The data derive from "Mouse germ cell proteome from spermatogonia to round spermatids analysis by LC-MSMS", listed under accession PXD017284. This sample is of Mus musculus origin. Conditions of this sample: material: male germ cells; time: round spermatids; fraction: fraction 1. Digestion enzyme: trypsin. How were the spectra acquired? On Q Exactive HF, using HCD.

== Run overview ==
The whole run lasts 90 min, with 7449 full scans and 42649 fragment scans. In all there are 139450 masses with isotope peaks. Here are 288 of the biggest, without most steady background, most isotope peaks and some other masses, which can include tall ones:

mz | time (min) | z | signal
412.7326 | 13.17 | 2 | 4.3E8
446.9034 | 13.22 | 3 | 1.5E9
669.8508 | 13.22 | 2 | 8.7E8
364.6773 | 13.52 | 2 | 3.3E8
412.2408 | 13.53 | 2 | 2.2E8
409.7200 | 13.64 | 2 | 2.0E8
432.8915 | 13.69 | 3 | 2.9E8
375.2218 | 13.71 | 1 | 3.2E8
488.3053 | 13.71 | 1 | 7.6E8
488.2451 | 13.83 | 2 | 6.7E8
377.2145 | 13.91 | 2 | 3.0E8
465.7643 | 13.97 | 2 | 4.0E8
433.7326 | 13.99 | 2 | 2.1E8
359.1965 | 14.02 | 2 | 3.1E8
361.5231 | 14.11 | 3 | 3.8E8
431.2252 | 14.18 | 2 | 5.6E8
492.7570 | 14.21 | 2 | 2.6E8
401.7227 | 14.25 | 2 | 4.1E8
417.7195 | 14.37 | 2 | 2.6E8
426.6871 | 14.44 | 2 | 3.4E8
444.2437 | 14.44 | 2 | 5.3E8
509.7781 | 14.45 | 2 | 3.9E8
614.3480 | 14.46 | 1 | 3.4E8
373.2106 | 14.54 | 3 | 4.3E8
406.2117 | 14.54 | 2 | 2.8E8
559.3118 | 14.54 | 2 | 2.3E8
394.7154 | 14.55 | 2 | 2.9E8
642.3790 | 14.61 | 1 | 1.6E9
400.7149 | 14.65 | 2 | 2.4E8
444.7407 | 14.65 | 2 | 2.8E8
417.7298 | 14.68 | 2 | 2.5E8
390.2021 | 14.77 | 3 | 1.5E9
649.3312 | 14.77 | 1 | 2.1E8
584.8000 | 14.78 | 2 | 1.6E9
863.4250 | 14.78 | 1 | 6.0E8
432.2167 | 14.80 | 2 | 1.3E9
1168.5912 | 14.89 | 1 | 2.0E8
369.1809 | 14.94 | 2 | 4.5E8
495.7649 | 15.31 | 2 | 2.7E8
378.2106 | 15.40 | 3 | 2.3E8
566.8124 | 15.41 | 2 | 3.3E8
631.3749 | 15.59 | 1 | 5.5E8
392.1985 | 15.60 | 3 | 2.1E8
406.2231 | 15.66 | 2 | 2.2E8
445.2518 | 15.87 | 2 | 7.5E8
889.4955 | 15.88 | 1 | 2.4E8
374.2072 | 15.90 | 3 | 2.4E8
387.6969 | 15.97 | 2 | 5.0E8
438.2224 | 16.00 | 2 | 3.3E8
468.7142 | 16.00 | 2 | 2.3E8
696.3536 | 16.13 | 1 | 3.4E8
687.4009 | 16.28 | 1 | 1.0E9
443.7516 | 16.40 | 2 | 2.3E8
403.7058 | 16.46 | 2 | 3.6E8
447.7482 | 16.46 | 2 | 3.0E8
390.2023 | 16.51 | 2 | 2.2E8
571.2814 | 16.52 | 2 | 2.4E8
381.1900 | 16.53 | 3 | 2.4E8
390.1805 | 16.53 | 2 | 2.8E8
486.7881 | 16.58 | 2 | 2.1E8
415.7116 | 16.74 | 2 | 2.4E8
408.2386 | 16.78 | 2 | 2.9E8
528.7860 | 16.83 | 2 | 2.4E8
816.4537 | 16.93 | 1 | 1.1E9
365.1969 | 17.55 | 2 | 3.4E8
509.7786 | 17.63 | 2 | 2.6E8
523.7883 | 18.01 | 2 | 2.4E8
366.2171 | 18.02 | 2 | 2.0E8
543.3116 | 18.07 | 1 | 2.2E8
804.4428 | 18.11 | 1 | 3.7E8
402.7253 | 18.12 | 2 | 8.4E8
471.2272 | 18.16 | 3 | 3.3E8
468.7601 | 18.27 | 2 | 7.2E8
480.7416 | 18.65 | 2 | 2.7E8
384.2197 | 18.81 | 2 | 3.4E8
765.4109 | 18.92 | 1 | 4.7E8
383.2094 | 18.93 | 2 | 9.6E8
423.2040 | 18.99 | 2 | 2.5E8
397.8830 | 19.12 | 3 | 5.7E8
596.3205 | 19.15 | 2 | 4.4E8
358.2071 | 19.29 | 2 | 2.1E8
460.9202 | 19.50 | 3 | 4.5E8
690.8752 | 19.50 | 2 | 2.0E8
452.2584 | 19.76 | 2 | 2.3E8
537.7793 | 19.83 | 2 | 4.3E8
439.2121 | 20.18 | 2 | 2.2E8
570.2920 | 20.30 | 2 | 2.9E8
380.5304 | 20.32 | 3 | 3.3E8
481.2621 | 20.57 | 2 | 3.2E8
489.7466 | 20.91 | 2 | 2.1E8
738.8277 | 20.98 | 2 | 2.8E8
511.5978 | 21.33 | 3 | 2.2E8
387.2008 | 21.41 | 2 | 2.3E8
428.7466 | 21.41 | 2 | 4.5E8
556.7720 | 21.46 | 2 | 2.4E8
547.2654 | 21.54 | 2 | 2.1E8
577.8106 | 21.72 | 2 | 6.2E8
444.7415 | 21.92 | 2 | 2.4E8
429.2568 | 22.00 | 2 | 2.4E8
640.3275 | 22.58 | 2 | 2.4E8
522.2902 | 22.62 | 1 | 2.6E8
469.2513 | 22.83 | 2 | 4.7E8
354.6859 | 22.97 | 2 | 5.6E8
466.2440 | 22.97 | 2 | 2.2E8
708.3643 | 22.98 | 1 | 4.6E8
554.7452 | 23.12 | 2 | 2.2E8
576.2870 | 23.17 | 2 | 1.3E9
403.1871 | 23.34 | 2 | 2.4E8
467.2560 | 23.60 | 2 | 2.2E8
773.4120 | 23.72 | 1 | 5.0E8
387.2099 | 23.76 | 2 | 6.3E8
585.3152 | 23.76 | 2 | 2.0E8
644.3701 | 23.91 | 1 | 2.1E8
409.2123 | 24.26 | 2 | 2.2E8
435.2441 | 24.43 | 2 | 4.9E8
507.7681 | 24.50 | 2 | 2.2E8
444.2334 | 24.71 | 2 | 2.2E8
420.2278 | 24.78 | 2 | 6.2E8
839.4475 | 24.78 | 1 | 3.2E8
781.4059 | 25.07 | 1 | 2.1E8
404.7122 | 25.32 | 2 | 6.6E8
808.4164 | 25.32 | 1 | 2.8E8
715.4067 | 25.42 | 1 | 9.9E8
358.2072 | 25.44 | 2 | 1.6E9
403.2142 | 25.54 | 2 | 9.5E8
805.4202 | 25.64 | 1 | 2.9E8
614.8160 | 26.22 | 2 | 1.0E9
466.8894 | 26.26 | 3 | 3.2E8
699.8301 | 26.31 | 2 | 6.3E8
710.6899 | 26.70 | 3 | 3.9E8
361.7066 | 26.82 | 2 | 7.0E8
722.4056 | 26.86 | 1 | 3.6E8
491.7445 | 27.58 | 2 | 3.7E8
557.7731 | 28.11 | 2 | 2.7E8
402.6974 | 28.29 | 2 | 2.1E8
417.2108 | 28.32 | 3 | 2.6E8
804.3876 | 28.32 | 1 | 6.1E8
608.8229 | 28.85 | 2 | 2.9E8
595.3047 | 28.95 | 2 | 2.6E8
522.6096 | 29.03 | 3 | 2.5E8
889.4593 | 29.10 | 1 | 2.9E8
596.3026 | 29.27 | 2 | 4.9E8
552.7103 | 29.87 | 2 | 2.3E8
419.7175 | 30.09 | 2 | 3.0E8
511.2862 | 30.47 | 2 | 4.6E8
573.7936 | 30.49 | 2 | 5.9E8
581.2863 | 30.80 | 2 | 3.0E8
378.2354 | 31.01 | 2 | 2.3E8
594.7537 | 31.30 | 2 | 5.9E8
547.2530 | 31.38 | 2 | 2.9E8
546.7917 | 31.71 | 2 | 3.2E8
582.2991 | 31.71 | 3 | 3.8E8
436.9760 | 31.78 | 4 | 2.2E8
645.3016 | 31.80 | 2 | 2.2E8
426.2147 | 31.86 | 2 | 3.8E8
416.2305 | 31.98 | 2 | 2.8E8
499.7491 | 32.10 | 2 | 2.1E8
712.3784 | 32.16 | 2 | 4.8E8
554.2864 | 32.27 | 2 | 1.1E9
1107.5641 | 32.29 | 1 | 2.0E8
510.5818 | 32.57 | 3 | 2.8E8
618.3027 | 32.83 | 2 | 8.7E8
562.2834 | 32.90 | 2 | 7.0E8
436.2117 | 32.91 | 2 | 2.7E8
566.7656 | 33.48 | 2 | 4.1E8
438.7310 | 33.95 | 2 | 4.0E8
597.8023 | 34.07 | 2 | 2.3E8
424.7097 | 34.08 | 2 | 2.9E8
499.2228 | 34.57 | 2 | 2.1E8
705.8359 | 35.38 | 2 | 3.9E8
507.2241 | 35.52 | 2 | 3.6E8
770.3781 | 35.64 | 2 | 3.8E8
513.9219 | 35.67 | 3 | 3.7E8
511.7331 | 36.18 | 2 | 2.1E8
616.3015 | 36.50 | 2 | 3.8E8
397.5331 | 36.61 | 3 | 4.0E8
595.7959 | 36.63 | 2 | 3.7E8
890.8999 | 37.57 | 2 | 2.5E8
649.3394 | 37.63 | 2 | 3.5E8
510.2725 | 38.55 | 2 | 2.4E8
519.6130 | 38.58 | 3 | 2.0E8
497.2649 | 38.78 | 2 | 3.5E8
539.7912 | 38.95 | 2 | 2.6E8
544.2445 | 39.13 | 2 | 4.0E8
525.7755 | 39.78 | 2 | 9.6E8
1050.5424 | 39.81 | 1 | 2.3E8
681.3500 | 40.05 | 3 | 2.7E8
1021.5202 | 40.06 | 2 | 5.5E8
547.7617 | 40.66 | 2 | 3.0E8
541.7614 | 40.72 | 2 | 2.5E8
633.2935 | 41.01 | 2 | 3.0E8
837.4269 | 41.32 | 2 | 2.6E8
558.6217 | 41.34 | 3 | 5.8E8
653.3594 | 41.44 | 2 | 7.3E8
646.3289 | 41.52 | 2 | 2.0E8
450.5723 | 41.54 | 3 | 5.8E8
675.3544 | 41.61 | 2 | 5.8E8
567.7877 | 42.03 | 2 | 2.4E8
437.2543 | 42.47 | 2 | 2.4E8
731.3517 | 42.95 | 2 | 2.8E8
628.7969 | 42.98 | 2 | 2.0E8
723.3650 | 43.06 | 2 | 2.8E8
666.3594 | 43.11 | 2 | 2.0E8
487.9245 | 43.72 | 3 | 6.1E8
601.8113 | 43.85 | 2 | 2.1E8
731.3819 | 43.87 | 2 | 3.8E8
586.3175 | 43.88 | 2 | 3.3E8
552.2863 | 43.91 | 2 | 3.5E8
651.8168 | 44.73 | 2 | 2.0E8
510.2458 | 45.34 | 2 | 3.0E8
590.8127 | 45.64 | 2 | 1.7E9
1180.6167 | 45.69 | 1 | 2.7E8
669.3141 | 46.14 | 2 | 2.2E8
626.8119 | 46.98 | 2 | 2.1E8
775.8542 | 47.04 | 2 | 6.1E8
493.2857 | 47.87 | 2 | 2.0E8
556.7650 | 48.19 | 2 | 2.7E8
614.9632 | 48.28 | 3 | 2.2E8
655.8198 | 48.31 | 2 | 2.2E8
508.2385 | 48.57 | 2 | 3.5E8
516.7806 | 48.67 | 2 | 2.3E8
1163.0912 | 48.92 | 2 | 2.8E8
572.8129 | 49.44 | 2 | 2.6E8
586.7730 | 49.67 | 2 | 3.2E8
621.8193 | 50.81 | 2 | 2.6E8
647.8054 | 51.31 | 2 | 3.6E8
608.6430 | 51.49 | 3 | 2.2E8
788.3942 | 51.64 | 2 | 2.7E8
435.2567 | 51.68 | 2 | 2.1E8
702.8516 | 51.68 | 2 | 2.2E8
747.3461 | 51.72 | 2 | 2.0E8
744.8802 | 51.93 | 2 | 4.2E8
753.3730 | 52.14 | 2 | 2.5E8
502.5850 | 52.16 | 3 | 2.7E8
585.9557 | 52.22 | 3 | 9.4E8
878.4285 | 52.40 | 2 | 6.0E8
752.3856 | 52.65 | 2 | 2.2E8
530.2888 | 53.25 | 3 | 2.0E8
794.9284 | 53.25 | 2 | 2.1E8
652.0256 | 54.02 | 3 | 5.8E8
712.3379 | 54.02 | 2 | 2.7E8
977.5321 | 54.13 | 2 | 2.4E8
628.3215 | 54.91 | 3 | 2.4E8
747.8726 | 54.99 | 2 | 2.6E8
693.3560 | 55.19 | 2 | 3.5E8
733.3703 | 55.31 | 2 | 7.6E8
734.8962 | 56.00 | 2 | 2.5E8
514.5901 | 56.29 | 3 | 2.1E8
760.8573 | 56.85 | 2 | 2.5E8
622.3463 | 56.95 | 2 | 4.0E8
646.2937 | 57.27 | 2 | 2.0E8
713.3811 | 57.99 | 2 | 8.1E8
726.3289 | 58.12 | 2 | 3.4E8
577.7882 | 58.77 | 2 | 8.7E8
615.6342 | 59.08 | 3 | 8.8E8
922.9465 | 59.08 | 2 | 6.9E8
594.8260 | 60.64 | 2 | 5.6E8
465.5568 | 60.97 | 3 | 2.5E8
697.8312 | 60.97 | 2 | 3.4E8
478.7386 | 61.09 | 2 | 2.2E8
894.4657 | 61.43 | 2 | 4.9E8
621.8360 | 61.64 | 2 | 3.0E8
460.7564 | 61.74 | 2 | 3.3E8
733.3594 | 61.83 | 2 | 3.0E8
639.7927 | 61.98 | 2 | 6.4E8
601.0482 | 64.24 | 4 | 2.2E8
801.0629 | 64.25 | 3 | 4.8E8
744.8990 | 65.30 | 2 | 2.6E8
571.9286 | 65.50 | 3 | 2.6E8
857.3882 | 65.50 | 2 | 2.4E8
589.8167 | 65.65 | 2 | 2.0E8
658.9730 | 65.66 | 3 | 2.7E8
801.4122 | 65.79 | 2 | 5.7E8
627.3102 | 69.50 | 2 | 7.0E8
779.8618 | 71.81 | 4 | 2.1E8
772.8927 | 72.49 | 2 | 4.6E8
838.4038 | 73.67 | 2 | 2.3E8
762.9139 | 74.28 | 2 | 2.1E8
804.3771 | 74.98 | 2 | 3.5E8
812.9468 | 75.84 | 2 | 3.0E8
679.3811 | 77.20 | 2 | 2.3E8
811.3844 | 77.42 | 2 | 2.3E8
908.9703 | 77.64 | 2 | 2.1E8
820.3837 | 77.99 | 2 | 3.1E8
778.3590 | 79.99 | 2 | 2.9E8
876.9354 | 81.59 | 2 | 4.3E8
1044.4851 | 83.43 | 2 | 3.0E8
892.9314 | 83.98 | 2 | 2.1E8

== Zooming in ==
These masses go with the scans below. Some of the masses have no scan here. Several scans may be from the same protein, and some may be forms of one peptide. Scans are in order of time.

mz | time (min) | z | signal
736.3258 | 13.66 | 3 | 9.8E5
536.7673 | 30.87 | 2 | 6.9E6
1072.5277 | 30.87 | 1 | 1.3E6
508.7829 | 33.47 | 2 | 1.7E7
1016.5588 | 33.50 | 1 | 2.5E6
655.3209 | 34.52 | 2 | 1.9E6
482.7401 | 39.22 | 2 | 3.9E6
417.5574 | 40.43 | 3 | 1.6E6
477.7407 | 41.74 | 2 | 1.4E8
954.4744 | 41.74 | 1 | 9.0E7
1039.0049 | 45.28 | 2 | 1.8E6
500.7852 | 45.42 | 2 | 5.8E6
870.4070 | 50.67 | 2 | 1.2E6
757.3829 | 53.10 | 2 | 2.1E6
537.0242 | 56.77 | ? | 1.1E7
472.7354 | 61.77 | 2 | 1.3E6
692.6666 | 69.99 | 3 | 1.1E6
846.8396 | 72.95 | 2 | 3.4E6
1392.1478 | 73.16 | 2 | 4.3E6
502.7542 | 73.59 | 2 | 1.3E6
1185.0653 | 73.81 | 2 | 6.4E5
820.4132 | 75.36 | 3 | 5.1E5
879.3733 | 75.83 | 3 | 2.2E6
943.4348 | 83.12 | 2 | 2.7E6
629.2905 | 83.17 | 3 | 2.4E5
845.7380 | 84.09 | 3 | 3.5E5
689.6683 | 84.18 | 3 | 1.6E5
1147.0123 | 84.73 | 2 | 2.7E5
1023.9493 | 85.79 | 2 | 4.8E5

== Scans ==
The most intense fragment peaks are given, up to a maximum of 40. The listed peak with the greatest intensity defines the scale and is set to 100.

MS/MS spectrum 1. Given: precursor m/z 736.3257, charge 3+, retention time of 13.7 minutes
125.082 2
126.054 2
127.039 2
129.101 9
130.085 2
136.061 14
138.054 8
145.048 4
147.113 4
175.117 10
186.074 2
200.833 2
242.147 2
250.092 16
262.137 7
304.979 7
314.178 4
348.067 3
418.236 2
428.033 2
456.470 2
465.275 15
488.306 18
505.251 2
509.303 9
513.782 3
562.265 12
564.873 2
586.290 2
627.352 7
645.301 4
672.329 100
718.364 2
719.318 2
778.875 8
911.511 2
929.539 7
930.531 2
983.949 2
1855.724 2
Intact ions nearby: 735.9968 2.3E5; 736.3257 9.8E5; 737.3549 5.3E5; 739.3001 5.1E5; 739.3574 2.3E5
Annotated peaks: -
ID: unassigned

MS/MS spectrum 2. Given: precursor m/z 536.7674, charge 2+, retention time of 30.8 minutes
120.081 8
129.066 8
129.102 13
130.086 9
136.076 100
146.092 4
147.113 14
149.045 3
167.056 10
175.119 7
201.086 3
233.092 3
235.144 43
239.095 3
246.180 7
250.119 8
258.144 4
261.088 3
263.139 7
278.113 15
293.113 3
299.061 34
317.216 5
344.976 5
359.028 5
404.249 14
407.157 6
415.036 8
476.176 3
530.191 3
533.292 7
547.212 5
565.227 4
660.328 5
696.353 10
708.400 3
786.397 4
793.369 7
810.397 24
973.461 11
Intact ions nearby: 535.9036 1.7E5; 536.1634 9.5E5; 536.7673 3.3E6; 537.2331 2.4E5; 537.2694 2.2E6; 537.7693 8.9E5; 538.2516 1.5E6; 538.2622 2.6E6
Annotated peaks: y1 +K = 147.11, y2 +V = 246.18, y3 +A = 317.22, y4 +S = 404.25, y5 +E = 533.29, y6 +Y = 696.35, y7 +N = 810.40, y8 +Y = 973.46, b2 +VY = 263.14, y1-H2O = 129.10, y1-NH3 = 130.09, y5-H2O++ = 258.14, y7-NH3 = 793.37, a2 = 235.14, int. YN-CO = 250.12, int. YN = 278.11, int. YE = 293.11, int. NYE = 407.16, imm. Y = 136.08
ID: VYNYESAVK [0.99]
From: Putative malate dehydrogenase 1B (Mdh1b, Q5F204)

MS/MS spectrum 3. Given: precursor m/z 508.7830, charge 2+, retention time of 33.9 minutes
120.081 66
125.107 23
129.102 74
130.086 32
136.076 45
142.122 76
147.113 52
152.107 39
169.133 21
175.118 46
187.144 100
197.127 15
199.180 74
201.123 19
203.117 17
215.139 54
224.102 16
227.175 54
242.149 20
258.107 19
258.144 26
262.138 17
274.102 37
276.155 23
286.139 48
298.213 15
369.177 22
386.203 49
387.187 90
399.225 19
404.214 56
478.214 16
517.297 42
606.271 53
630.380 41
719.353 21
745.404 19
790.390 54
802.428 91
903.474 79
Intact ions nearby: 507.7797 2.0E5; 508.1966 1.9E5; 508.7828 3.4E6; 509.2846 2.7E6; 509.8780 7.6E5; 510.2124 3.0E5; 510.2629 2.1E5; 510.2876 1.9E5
Annotated peaks: y1 +K = 147.11, y2 +E = 276.16, y3 +Q = 404.21, y4 +I = 517.30, y5 +L = 630.38, y6 +D = 745.40, y7 +G = 802.43, y8 +T = 903.47, b2 +LT = 215.14, b4 +GD = 387.19, y1-H2O = 129.10, y1-NH3 = 130.09, y2-H2O = 258.14, y3-H2O = 386.20, b2-H2O = 197.13, b4-H2O = 369.18, a2 = 187.14, int. LI-CO = 199.18, int. LI = 227.18, int. IQ = 242.15, int. QE = 258.11, int. TGD = 274.10, int. GDL = 286.14, int. GDLI = 399.23
ID: LTGDLIQEK [0.99]
From: Putative malate dehydrogenase 1B (Mdh1b, Q5F204)

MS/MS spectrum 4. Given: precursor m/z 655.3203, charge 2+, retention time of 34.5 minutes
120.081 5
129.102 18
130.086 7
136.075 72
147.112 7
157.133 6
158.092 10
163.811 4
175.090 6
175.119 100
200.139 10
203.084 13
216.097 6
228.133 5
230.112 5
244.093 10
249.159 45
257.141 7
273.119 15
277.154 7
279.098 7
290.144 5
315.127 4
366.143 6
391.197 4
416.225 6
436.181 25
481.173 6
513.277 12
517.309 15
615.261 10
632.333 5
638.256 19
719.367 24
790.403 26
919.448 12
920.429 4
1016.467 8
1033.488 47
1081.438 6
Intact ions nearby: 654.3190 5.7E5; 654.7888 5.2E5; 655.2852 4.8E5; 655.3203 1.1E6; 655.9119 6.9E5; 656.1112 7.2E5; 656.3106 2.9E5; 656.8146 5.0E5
Annotated peaks: y1 +R = 175.12, y4 +LTQ = 517.31, y5 +D = 632.33, y6 +S = 719.37, y7 +A = 790.40, y8 +E = 919.45, y9 +N = 1033.49, b2 +YI = 277.15, b3 +N = 391.20, y1-NH3 = 158.09, y9-NH3 = 1016.47, a2 = 249.16, int. IN-CO = 200.14, int. NE-CO = 216.10, int. IN = 228.13, int. TQ = 230.11, int. NE = 244.09, int. NEA = 315.13, imm. Y = 136.08
ID: YINEASDLTQR [0.99]
From: Cilia- and flagella-associated protein 58 (Cfap58, B2RW38)

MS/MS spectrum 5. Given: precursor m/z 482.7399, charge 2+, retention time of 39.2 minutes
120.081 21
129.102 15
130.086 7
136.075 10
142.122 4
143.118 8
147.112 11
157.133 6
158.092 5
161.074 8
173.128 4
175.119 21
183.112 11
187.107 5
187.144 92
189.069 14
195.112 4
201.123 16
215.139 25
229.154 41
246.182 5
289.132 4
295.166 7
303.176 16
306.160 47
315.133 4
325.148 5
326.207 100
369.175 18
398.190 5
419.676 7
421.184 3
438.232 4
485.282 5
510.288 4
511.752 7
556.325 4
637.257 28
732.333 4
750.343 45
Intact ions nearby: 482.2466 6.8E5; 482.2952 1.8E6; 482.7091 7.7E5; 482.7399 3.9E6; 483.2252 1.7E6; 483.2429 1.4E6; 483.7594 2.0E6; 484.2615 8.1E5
Annotated peaks: y1 +R = 175.12, y2 +M = 306.16, y3 +D = 421.18, y5 +SE = 637.26, y6 +L = 750.34, b2 +TL = 215.14, y1-NH3 = 158.09, y2-NH3 = 289.13, y6-H2O = 732.33, a2 = 187.14, int. LS-CO = 173.13, int. LS-H2O = 183.11, int. LS = 201.12
ID: TLLSEDMR [0.99]
From: Coiled-coil domain-containing protein 174 (Ccdc174, Q3U155)

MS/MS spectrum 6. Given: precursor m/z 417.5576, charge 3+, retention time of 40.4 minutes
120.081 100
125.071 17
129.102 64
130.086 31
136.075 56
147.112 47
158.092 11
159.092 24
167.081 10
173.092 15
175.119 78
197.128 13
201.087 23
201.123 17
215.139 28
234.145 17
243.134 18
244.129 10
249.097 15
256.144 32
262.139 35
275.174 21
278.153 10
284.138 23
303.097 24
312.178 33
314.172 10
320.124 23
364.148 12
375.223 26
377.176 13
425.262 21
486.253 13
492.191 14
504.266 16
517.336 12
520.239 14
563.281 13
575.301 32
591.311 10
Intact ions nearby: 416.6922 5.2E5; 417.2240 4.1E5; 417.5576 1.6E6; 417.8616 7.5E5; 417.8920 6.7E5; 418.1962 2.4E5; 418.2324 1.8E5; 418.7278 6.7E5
Annotated peaks: y1 +K = 147.11, y2 +D = 262.14, y3 +L = 375.22, y4 +E = 504.27, y5 +A = 575.30, b5 = 563.28, y1-H2O = 129.10, y1-NH3 = 130.09, y2-H2O = 244.13, y4-H2O = 486.25, int. EAL = 314.17, int. YEA = 364.15, imm. Y = 136.08
ID: AKYEALAELDK [0.99]
From: High mobility group protein B4 (Hmgb4, Q6P8W9)

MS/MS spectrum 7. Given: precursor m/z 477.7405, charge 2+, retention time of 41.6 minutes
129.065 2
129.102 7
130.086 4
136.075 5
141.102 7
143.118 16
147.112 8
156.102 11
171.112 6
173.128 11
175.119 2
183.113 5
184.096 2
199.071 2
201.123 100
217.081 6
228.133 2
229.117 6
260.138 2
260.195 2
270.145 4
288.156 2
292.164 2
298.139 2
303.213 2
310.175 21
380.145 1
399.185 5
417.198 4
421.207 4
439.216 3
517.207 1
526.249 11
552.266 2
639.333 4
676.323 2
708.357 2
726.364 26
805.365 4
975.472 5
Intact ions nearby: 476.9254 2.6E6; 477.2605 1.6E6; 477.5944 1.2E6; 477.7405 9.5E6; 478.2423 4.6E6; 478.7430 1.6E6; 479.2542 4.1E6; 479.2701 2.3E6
Annotated peaks: y1 +K = 147.11, y2 +Y = 310.18, y3 +E = 439.22, y4 +S = 526.25, y5 +L = 639.33, y6 +S = 726.36, b2 +DI = 229.12, y1-H2O = 129.10, y1-NH3 = 130.09, y2-H2O = 292.16, y3-H2O = 421.21, y6-H2O = 708.36, b3-H2O = 298.14, a2 = 201.12, a3 = 288.16, int. SE-H2O = 199.07, int. SE = 217.08, int. SEY = 380.15, int. SLSE = 417.20, imm. Y = 136.08
ID: DISLSEYK [0.99]
From: Peroxiredoxin-1 (Prdx1, P35700)

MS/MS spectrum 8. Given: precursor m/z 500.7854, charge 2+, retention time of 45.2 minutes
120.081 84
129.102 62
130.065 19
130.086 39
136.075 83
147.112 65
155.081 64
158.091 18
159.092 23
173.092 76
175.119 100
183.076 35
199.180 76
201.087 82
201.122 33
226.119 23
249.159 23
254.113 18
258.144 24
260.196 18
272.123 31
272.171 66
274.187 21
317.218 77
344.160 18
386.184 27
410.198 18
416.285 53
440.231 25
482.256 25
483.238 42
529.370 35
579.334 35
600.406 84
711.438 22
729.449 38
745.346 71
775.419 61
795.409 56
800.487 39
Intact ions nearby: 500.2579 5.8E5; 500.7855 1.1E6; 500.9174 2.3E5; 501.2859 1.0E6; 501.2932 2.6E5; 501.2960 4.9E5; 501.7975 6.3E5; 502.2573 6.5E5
Annotated peaks: y1 +K = 147.11, y2 +L = 260.20, y3 +G = 317.22, y4 +V = 416.29, y5 +L = 529.37, y6 +A = 600.41, y7 +E = 729.45, y8 +A = 800.49, b2 +EA = 201.09, b3 +A = 272.12, y1-H2O = 129.10, y1-NH3 = 130.09, y7-H2O = 711.44, b2-H2O = 183.08, b3-H2O = 254.11, a2 = 173.09
ID: EAAEALVGLK [0.99]
From: Doublesex- and mab-3-related transcription factor C2 (Dmrtc2, Q8CGW9)

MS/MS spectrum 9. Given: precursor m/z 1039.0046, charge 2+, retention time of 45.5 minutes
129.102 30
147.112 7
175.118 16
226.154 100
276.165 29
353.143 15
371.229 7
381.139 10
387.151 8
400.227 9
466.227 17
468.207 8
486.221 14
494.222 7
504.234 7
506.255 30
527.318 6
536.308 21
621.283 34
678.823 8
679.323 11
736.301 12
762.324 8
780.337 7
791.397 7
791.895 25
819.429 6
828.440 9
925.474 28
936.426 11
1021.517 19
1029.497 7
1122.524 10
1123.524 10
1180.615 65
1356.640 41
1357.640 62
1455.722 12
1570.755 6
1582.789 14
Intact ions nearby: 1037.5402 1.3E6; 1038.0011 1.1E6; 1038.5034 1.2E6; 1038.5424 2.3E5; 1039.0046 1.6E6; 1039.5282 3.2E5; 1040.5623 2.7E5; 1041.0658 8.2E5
Annotated peaks: y1 +R = 175.12, y2 +T = 276.17, y12 = 1455.72, y13 +D = 1570.76, b5 = 506.26, b6 +D = 621.28, p-H2O++ = 1029.50
ID: ISFGTDYGC(+57.02)C(+57.02)IVELGKTR as its M+1 isotope [0.40]; else none of these [0.60]
From: Exosome complex component RRP45 (Exosc9, Q9JHI7), if the peptide is right

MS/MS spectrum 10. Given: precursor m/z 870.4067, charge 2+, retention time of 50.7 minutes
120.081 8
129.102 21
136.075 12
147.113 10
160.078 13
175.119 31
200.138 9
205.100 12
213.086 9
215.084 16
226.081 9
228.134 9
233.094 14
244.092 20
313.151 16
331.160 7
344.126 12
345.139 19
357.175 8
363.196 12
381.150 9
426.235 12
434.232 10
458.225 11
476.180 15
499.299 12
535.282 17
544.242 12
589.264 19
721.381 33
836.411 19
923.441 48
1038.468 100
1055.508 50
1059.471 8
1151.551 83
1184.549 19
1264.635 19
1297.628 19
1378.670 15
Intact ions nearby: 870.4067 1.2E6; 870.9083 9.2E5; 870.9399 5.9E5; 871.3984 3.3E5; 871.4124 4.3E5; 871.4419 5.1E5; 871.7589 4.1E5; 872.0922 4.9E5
Annotated peaks: y1 +R = 175.12, y3 +ST = 363.20, y4 +A = 434.23, y5 +T = 535.28, y7 +SV = 721.38, y8 +D = 836.41, y9 +S = 923.44, y10 +D = 1038.47, y11 +L = 1151.55, y12 +L = 1264.64, y13 +N = 1378.67, b2 +MT = 233.09, b4 +EN = 476.18, b5 +L = 589.26, b2-H2O = 215.08, b3-H2O = 344.13, a2 = 205.10, int. NL-CO = 200.14, int. EN-H2O = 226.08, int. NL = 228.13, int. EN = 244.09, int. TEN = 345.14, int. ENL = 357.18, int. TENL = 458.23
ID: MTENLLDSDSVTASTR [0.99]
From: Protein FAM13B (Fam13b, Q8K2H3)
Probably mixed in: ASATIIEPAGESDNPLR (2+), giving b4 = 331.16, y4 = 499.30, y10 = 1055.51, y11 = 1184.55, y12 = 1297.63

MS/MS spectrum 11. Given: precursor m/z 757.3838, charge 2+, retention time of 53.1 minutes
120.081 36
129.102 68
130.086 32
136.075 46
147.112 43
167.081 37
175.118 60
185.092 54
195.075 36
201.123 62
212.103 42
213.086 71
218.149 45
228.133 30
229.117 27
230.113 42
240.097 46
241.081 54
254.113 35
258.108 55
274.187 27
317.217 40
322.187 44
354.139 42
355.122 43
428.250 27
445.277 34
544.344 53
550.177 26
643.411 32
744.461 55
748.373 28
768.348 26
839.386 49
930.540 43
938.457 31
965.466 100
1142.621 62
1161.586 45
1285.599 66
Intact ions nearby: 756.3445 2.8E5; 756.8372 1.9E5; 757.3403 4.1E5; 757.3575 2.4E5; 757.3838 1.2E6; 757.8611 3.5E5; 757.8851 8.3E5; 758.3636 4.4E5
Annotated peaks: y1 +K = 147.11, y2 +A = 218.15, y3 +V = 317.22, y4 +Q = 445.28, y5 +V = 544.34, y6 +V = 643.41, y7 +T = 744.46, y8 +W = 930.54, y10 +PD = 1142.62, b2 +QE = 258.11, y1-H2O = 129.10, y1-NH3 = 130.09, y2-NH3 = 201.12, y4-NH3 = 428.25, b2-H2O = 240.10, b2-NH3 = 241.08, b3-H2O = 354.14, b3-NH3 = 355.12, a2 = 230.11, p-H2O++ = 748.37, int. PD-CO = 185.09, int. NP = 212.10, int. PD = 213.09, int. VQ = 228.13
ID: QENPDWTVVQVAK [0.99]
From: High mobility group protein B4 (Hmgb4, Q6P8W9)

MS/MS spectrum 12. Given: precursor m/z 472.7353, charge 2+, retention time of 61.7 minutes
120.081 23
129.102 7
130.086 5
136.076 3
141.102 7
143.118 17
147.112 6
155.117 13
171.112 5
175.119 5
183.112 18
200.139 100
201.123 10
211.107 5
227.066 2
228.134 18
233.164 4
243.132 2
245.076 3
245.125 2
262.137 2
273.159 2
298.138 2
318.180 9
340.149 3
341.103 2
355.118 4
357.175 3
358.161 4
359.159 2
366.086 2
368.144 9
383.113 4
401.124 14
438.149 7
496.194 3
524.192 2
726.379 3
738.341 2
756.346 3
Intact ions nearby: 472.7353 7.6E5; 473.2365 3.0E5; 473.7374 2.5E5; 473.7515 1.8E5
Annotated peaks: y1 +K = 147.11, y2 +D = 262.14, y3 +D(+23.96) = 401.12, b2 +GL = 171.11, b3 +F = 318.18, y1-H2O = 129.10, y1-NH3 = 130.09, y3-H2O = 383.11, y4-H2O = 496.19, y6-H2O = 756.35, a2 = 143.12, imm. F = 120.08
ID: GLFIIDDK plus an aluminium ion in place of three protons (+23.958 Da), site not determined [0.90]
From: Peroxiredoxin-1 (Prdx1, P35700) (or a close relative)

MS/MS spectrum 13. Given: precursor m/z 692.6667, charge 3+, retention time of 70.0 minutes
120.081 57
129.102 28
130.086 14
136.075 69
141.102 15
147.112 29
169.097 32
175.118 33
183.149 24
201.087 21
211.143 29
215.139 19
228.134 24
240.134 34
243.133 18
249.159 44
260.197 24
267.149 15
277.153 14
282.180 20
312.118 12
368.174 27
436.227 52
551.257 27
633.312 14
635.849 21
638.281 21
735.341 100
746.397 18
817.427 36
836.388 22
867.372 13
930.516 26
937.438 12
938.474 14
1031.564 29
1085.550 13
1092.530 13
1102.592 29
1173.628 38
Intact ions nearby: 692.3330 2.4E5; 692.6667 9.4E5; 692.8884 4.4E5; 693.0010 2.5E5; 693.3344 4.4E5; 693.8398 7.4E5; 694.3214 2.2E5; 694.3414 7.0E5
Annotated peaks: y1 +R = 175.12, y7 = 938.47, y8 +F = 1085.55, b3-H2O = 312.12, imm. F = 120.08
ID: EEAEMAISQFQQEIQHR as its M+2 isotope [0.55]; else none of these [0.45]
From: Cilia- and flagella-associated protein 58 (Cfap58, B2RW38), if the peptide is right

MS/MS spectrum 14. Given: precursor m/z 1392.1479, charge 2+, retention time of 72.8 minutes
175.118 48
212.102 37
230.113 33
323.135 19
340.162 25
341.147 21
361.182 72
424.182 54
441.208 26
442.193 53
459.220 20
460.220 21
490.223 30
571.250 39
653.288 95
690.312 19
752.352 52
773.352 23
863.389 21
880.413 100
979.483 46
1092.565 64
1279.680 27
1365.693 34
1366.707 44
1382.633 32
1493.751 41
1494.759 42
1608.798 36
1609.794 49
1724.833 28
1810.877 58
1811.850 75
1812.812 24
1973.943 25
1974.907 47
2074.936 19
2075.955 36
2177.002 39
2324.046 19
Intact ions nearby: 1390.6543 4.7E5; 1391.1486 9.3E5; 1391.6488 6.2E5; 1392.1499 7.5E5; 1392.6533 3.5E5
Annotated peaks: -
ID: unknown

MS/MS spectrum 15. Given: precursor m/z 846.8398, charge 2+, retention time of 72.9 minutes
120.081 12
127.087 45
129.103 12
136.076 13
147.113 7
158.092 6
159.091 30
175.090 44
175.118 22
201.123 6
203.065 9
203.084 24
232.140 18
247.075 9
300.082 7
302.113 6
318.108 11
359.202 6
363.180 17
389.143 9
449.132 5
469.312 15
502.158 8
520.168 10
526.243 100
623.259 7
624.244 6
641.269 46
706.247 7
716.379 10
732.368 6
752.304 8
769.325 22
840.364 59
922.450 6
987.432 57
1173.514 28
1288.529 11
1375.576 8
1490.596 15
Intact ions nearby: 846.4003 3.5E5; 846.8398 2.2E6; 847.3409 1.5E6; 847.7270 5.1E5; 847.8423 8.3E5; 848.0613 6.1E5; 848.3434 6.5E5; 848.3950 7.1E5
Annotated peaks: y1 +R = 175.12, y2 +G = 232.14, y3 +M = 363.18, y4 +Y = 526.24, y5 +N(+0.98) = 641.27, y6 +Q = 769.33, y7 +A = 840.36, y8 +F = 987.43, y9 +W = 1173.51, y10 +D = 1288.53, y11 +S = 1375.58, y12 +D = 1490.60, b2 +AM = 203.08, b3 +D = 318.11, b5 +SD = 520.17, b6 +W = 706.25, y1-NH3 = 158.09, y5-NH3 = 624.24, y6-NH3 = 752.30, b5-H2O = 502.16, a2 = 175.09, int. DS = 203.07, int. MD = 247.08, int. DW = 302.11, int. SDW = 389.14, int. MDSD = 449.13, imm. F = 120.08, imm. Y = 136.08, imm. W = 159.09
ID: AMDSDWFAQN(+0.98)YMGR [0.99]
From: Trifunctional enzyme subunit beta, mitochondrial (Hadhb, Q99JY0)

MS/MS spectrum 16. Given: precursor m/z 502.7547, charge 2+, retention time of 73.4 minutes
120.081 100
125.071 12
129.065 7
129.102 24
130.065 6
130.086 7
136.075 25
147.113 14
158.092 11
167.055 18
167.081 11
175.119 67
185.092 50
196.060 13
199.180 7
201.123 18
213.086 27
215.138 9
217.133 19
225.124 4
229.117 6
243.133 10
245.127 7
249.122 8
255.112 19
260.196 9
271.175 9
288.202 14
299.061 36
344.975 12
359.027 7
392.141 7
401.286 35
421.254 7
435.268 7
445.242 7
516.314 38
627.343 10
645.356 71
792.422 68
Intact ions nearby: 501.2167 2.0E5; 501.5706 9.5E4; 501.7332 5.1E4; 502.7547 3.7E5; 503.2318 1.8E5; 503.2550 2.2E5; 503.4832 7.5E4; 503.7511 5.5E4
Annotated peaks: y1 +R = 175.12, y2 +L = 288.20, y3 +L = 401.29, y4 +D = 516.31, y5 +E = 645.36, y6 +F = 792.42, y7++ +P = 445.24, b2 +DP = 213.09, y1-NH3 = 158.09, y2-NH3 = 271.18, y5-H2O = 627.34, a2 = 185.09, int. DL-CO = 201.12, int. PF-CO = 217.13, int. DL = 229.12, int. PF = 245.13, int. FED = 392.14, imm. F = 120.08
ID: DPFEDLLR [0.99]
From: DENN domain-containing protein 1A (Dennd1a, Q8K382)

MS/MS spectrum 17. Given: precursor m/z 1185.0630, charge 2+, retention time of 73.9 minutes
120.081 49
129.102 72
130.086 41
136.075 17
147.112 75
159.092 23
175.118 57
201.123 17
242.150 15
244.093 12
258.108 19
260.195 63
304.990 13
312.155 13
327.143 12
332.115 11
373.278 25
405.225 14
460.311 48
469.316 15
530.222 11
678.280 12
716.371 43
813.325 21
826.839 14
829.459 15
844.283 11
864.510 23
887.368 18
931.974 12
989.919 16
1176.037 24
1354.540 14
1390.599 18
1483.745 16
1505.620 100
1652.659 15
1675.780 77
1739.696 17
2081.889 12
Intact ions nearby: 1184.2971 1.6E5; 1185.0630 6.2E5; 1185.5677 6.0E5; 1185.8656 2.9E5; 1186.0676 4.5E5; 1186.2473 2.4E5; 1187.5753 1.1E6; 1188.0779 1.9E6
Annotated peaks: y1 +K = 147.11, y2 +I = 260.20, y3 +L = 373.28, y4 +S = 460.31, y8 = 864.51, b5 = 530.22, b8 +IED = 887.37, b12 = 1390.60, b13 +D = 1505.62, b14 +F = 1652.66, b14++ = 826.84, b15 +S = 1739.70, y1-H2O = 129.10, y1-NH3 = 130.09, b18-H2O++ = 989.92, p-H2O++ = 1176.04, int. LS = 201.12, int. QI = 242.15, int. QE = 258.11, imm. F = 120.08
ID: SGQEQIEDRDTMDFSGLSLIK [0.99]
From: Huntingtin-interacting protein 1-related protein (Hip1r, Q9JKY5)

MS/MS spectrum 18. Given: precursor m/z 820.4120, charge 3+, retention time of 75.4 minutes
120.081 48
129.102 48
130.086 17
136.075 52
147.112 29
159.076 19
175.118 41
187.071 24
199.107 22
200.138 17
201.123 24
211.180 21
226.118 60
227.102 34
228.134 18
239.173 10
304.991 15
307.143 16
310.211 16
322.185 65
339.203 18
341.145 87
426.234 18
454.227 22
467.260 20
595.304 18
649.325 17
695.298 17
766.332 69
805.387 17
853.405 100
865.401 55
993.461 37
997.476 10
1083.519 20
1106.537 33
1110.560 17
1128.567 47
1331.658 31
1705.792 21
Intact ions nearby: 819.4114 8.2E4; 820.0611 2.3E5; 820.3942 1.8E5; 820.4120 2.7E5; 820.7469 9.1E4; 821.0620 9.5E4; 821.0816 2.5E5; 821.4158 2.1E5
Annotated peaks: y1 +R = 175.12, y2 +F = 322.19, y5 +EED = 695.30, y6 +A = 766.33, y7 +V = 865.40, y8 +Q = 993.46, y9 +L = 1106.54, y11 +PQ = 1331.66, b10 = 1128.57, b3-H2O = 339.20, b9-H2O = 997.48, b10-H2O = 1110.56, int. PQLQ = 467.26, imm. F = 120.08
ID: VKEEELGETLPQLQVAEEDFR [0.90]
From: Coiled-coil domain-containing protein 175 (Ccdc175, E9PVB3)

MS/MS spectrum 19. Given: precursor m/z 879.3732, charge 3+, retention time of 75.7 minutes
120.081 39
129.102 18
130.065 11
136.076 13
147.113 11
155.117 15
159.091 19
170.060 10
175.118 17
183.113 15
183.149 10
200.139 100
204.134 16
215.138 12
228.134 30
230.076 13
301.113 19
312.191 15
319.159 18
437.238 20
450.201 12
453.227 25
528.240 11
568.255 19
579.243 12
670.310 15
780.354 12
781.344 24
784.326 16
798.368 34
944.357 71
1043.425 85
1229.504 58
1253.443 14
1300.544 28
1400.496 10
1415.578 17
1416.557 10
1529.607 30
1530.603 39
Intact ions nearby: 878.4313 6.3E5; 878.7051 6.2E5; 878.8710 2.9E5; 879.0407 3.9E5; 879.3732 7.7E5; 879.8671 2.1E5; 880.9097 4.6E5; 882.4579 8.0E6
Annotated peaks: y1 +K = 147.11, y2 +G = 204.13, y3 +N(+0.98) = 319.16, y4 +M = 450.20, y5 +E = 579.24, y11 = 1253.44, b5 = 670.31, b6 +Q = 798.37, y1-H2O = 129.10, b6-H2O = 780.35, b6-NH3 = 781.34, int. PPLE = 437.24, imm. F = 120.08, imm. W = 159.09
ID: QAFHWQPPLEFGDDEEEEMN(+0.98)GK as its M+2 isotope [0.90]
From: NK-tumor recognition protein (Nktr, P30415)

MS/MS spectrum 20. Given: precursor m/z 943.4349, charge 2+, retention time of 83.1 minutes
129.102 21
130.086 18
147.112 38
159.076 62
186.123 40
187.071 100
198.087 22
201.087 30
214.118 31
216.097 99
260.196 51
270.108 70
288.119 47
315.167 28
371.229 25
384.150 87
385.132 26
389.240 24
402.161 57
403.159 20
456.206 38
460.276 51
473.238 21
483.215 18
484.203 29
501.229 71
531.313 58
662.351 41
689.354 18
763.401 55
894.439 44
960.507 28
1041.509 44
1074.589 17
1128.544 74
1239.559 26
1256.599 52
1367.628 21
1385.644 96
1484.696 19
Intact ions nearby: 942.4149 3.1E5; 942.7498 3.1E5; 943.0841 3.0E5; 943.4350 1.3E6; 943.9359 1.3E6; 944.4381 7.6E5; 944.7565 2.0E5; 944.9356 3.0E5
Annotated peaks: y1 +K = 147.11, y2 +I = 260.20, y3 +E = 389.24, y4 +A = 460.28, y5 +A = 531.31, y6 +M = 662.35, y7 +T = 763.40, y8 +M = 894.44, y9 +F = 1041.51, y10 +S = 1128.54, y11 +Q = 1256.60, y12 +E = 1385.64, b2 +N(+0.98)A = 187.07, b3 +T = 288.12, b4 +N = 402.16, b5 +V = 501.23, y1-H2O = 129.10, y1-NH3 = 130.09, y3-H2O = 371.23, y12-H2O = 1367.63, b3-H2O = 270.11, b4-H2O = 384.15, b4-NH3 = 385.13, b5-H2O = 483.22, b5-NH3 = 484.20, a2 = 159.08, a5 = 473.24, int. NV-CO = 186.12, int. TN-H2O = 198.09, int. AE = 201.09, int. NV = 214.12, int. TN = 216.10, int. TNV = 315.17
ID: N(+0.98)ATNVEQSFMTMAAEIK [0.98]
From: Ras-related protein Rab-1A (Rab1a, P62821)

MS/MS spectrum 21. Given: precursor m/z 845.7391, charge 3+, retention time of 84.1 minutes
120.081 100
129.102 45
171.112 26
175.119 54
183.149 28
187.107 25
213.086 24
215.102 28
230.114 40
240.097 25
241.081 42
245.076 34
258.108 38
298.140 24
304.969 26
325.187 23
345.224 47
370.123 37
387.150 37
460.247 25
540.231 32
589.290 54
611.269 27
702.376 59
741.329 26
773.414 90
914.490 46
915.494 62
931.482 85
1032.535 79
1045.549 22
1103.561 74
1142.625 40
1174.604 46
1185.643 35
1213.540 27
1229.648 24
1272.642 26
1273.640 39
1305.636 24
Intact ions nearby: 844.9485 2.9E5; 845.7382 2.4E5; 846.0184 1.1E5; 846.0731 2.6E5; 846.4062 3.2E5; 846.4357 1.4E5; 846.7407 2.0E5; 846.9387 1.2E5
Annotated peaks: y1 +R = 175.12, y3 +AV = 345.22, y4 +D = 460.25, y5 +E = 589.29, y6 +I = 702.38, y7 +A = 773.41, y9 +SA = 931.48, y10 +T = 1032.54, y11 +A = 1103.56, y12 +A = 1174.60, y13 +M = 1305.64, b2 +QE = 258.11, b3 +E = 387.15, b2-H2O = 240.10, b2-NH3 = 241.08, b3-NH3 = 370.12, b5-NH3 = 540.23, b6-NH3 = 611.27, b7-H2O = 741.33, b11-NH3 = 1213.54, a2 = 230.11, int. LG = 171.11, int. VD-CO = 187.11, int. VD = 215.10, int. ED = 245.08
ID: QEELGAMVDKEMAATSAAIEDAVR [0.99]
From: Huntingtin-interacting protein 1-related protein (Hip1r, Q9JKY5)

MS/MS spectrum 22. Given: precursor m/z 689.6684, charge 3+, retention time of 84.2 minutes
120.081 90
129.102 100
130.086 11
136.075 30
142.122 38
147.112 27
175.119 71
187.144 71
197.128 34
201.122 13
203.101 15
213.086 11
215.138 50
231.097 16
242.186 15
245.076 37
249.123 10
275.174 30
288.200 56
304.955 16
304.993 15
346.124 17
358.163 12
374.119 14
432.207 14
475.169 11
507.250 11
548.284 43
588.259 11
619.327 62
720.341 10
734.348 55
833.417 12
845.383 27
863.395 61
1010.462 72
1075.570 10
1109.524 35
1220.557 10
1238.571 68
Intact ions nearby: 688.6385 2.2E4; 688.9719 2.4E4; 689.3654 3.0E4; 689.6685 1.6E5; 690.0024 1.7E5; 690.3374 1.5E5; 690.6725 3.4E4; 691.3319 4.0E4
Annotated peaks: y1 +R = 175.12, y2 +I = 288.20, y4 +ME = 548.28, y5 +A = 619.33, y6 +D = 734.35, y7 +E = 863.40, y7++ = 432.21, y8 +F = 1010.46, y9 +V = 1109.52, y10 +E = 1238.57, b2 +IT = 215.14, b5 +EDE = 588.26, y7-H2O = 845.38, y10-H2O = 1220.56, b2-H2O = 197.13, a2 = 187.14, int. TE-CO = 203.10, int. TE-H2O = 213.09, int. TE = 231.10, int. LK = 242.19, int. ED = 245.08, int. TED = 346.12, int. DEL = 358.16, int. EDE = 374.12, int. TEDE = 475.17, imm. F = 120.08
ID: ITEDELKEVFEDAMEIR [0.99]
From: Nucleolin (Ncl, P09405)

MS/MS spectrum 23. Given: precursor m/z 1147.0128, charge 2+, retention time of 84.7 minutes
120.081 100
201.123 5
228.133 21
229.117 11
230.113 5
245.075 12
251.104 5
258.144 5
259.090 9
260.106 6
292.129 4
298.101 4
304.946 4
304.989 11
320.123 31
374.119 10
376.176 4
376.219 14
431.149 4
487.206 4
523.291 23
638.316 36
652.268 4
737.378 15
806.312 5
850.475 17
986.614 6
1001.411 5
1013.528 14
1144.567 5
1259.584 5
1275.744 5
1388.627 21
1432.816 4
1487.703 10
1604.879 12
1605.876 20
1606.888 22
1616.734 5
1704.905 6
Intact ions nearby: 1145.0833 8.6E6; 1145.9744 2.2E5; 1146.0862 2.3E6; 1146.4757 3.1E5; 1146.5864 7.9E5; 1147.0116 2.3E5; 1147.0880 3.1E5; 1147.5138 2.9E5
Annotated peaks: y3 +TQK = 376.22, y4 +F = 523.29, y5 +D = 638.32, y6 +V = 737.38, y7 +L = 850.48, y8 +Y = 1013.53, y9 +M = 1144.57, y10 +D = 1259.58, y11 +E = 1388.63, y12 +V = 1487.70, y13 +E = 1616.73, b3 +GDF = 320.12, b7 = 806.31, y2-NH3 = 258.14, a3 = 292.13, int. LD-CO = 201.12, int. LD = 229.12, int. TQ = 230.11, int. DE = 245.08, int. EE = 259.09, int. DEE = 374.12, int. LDEE = 487.21, imm. F = 120.08
ID: GDFLDEEVEDMYLVDFTQK [0.99]
From: Coiled-coil domain-containing protein 174 (Ccdc174, Q3U155)

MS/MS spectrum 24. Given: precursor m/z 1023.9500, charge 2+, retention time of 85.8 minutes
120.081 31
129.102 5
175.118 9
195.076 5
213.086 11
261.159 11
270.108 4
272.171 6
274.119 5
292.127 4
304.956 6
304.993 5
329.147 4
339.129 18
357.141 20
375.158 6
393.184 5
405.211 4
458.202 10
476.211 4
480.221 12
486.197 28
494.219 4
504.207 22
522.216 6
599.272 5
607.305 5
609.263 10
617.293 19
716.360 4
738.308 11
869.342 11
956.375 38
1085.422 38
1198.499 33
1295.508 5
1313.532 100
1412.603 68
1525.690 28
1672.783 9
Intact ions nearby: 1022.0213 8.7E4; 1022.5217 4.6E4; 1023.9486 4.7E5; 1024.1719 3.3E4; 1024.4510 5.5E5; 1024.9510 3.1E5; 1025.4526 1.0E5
Annotated peaks: y1 +R = 175.12, y3 +MS = 393.18, y4 +S = 480.22, y5 +E = 609.26, y6 +E = 738.31, y7 +M = 869.34, y8 +S = 956.38, y9 +E = 1085.42, y10 +L = 1198.50, y11 +D = 1313.53, y12 +V = 1412.60, y13 +L = 1525.69, b4 = 375.16, b5 +F = 522.22, y11-H2O = 1295.51, b2-H2O = 213.09, b3-H2O = 270.11, b4-H2O = 357.14, b5-H2O = 504.21, b6-H2O = 617.29, b7-H2O = 716.36, a5 = 494.22, int. FL = 261.16, int. GSF-H2O = 274.12, int. GSF = 292.13, int. GSFL = 405.21, imm. F = 120.08
ID: ETGSFLVDLESMEESMSR [0.99]
From: Putative uncharacterized protein C19orf81 homolog (D3Z070)

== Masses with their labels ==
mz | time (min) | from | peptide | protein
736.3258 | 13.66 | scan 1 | not assigned | -
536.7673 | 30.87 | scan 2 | VYNYESAVK | Mdh1b
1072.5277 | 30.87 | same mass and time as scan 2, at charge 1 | VYNYESAVK | Mdh1b
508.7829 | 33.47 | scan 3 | LTGDLIQEK | Mdh1b
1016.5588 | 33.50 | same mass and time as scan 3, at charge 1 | LTGDLIQEK | Mdh1b
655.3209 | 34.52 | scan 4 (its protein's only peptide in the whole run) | YINEASDLTQR | Cfap58 (rests on one peptide)
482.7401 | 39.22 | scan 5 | TLLSEDMR | Ccdc174
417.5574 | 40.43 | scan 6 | AKYEALAELDK | Hmgb4
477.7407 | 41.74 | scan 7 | DISLSEYK | Prdx1
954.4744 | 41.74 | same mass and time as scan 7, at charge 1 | DISLSEYK | Prdx1
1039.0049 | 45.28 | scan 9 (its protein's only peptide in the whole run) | ISFGTDYGC(+57.02)C(+57.02)IVELGKTR as its M+1 isotope (only a guess) | Exosc9, if the peptide is right (rests on one peptide)
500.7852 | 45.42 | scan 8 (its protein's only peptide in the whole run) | EAAEALVGLK | Dmrtc2 (rests on one peptide)
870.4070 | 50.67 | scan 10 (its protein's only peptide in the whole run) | MTENLLDSDSVTASTR | Fam13b (rests on one peptide)
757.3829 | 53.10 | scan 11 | QENPDWTVVQVAK | Hmgb4
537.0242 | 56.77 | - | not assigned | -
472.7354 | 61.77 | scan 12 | GLFIIDDK, carrying an aluminium ion in place of three protons (+23.958 Da) at an undetermined site | Prdx1 (or a close relative)
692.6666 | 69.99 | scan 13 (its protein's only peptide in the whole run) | EEAEMAISQFQQEIQHR as its M+2 isotope (uncertain) | Cfap58, if the peptide is right (rests on one peptide)
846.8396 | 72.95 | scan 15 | AMDSDWFAQN(+0.98)YMGR | Hadhb
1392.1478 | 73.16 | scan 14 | not assigned | -
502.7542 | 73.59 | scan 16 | DPFEDLLR | Dennd1a
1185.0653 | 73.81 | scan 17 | SGQEQIEDRDTMDFSGLSLIK | Hip1r
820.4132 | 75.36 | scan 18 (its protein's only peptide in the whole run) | VKEEELGETLPQLQVAEEDFR | Ccdc175 (rests on one peptide)
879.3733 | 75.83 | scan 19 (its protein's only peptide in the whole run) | QAFHWQPPLEFGDDEEEEMN(+0.98)GK as its M+2 isotope | Nktr (rests on one peptide)
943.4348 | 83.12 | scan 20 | N(+0.98)ATNVEQSFMTMAAEIK | Rab1a
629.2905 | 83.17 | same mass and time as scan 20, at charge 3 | N(+0.98)ATNVEQSFMTMAAEIK | Rab1a
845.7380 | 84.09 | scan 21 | QEELGAMVDKEMAATSAAIEDAVR | Hip1r
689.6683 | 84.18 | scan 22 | ITEDELKEVFEDAMEIR | Ncl
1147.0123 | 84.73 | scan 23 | GDFLDEEVEDMYLVDFTQK | Ccdc174
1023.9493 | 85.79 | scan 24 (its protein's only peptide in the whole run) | ETGSFLVDLESMEESMSR | Putative uncharacterized protein C19orf81 homolog (D3Z070) (rests on one peptide)

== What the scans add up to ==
- Scans 2 and 3: 2 peptides of Putative malate dehydrogenase 1B (Mdh1b, Q5F204). These scans cover residues 327-335 and 446-454 of its 500 residues.
- Scans 5 and 23: 2 peptides of Coiled-coil domain-containing protein 174 (Ccdc174, Q3U155). These scans cover residues 99-117 and 204-211 of its 467 residues.
- Scans 6 and 11: 2 peptides of High mobility group protein B4 (Hmgb4, Q6P8W9). These scans cover residues 58-68 and 113-125 of its 181 residues.
- Scans 7 and 12: 2 peptides of Peroxiredoxin-1 (Prdx1, P35700). These scans cover residues 28-35 and 129-136 of its 199 residues. 1 of the peptides could also come from a close relative.
- Scans 17 and 21: 2 peptides of Huntingtin-interacting protein 1-related protein (Hip1r, Q9JKY5). These scans cover residues 776-799 and 955-975 of its 1068 residues.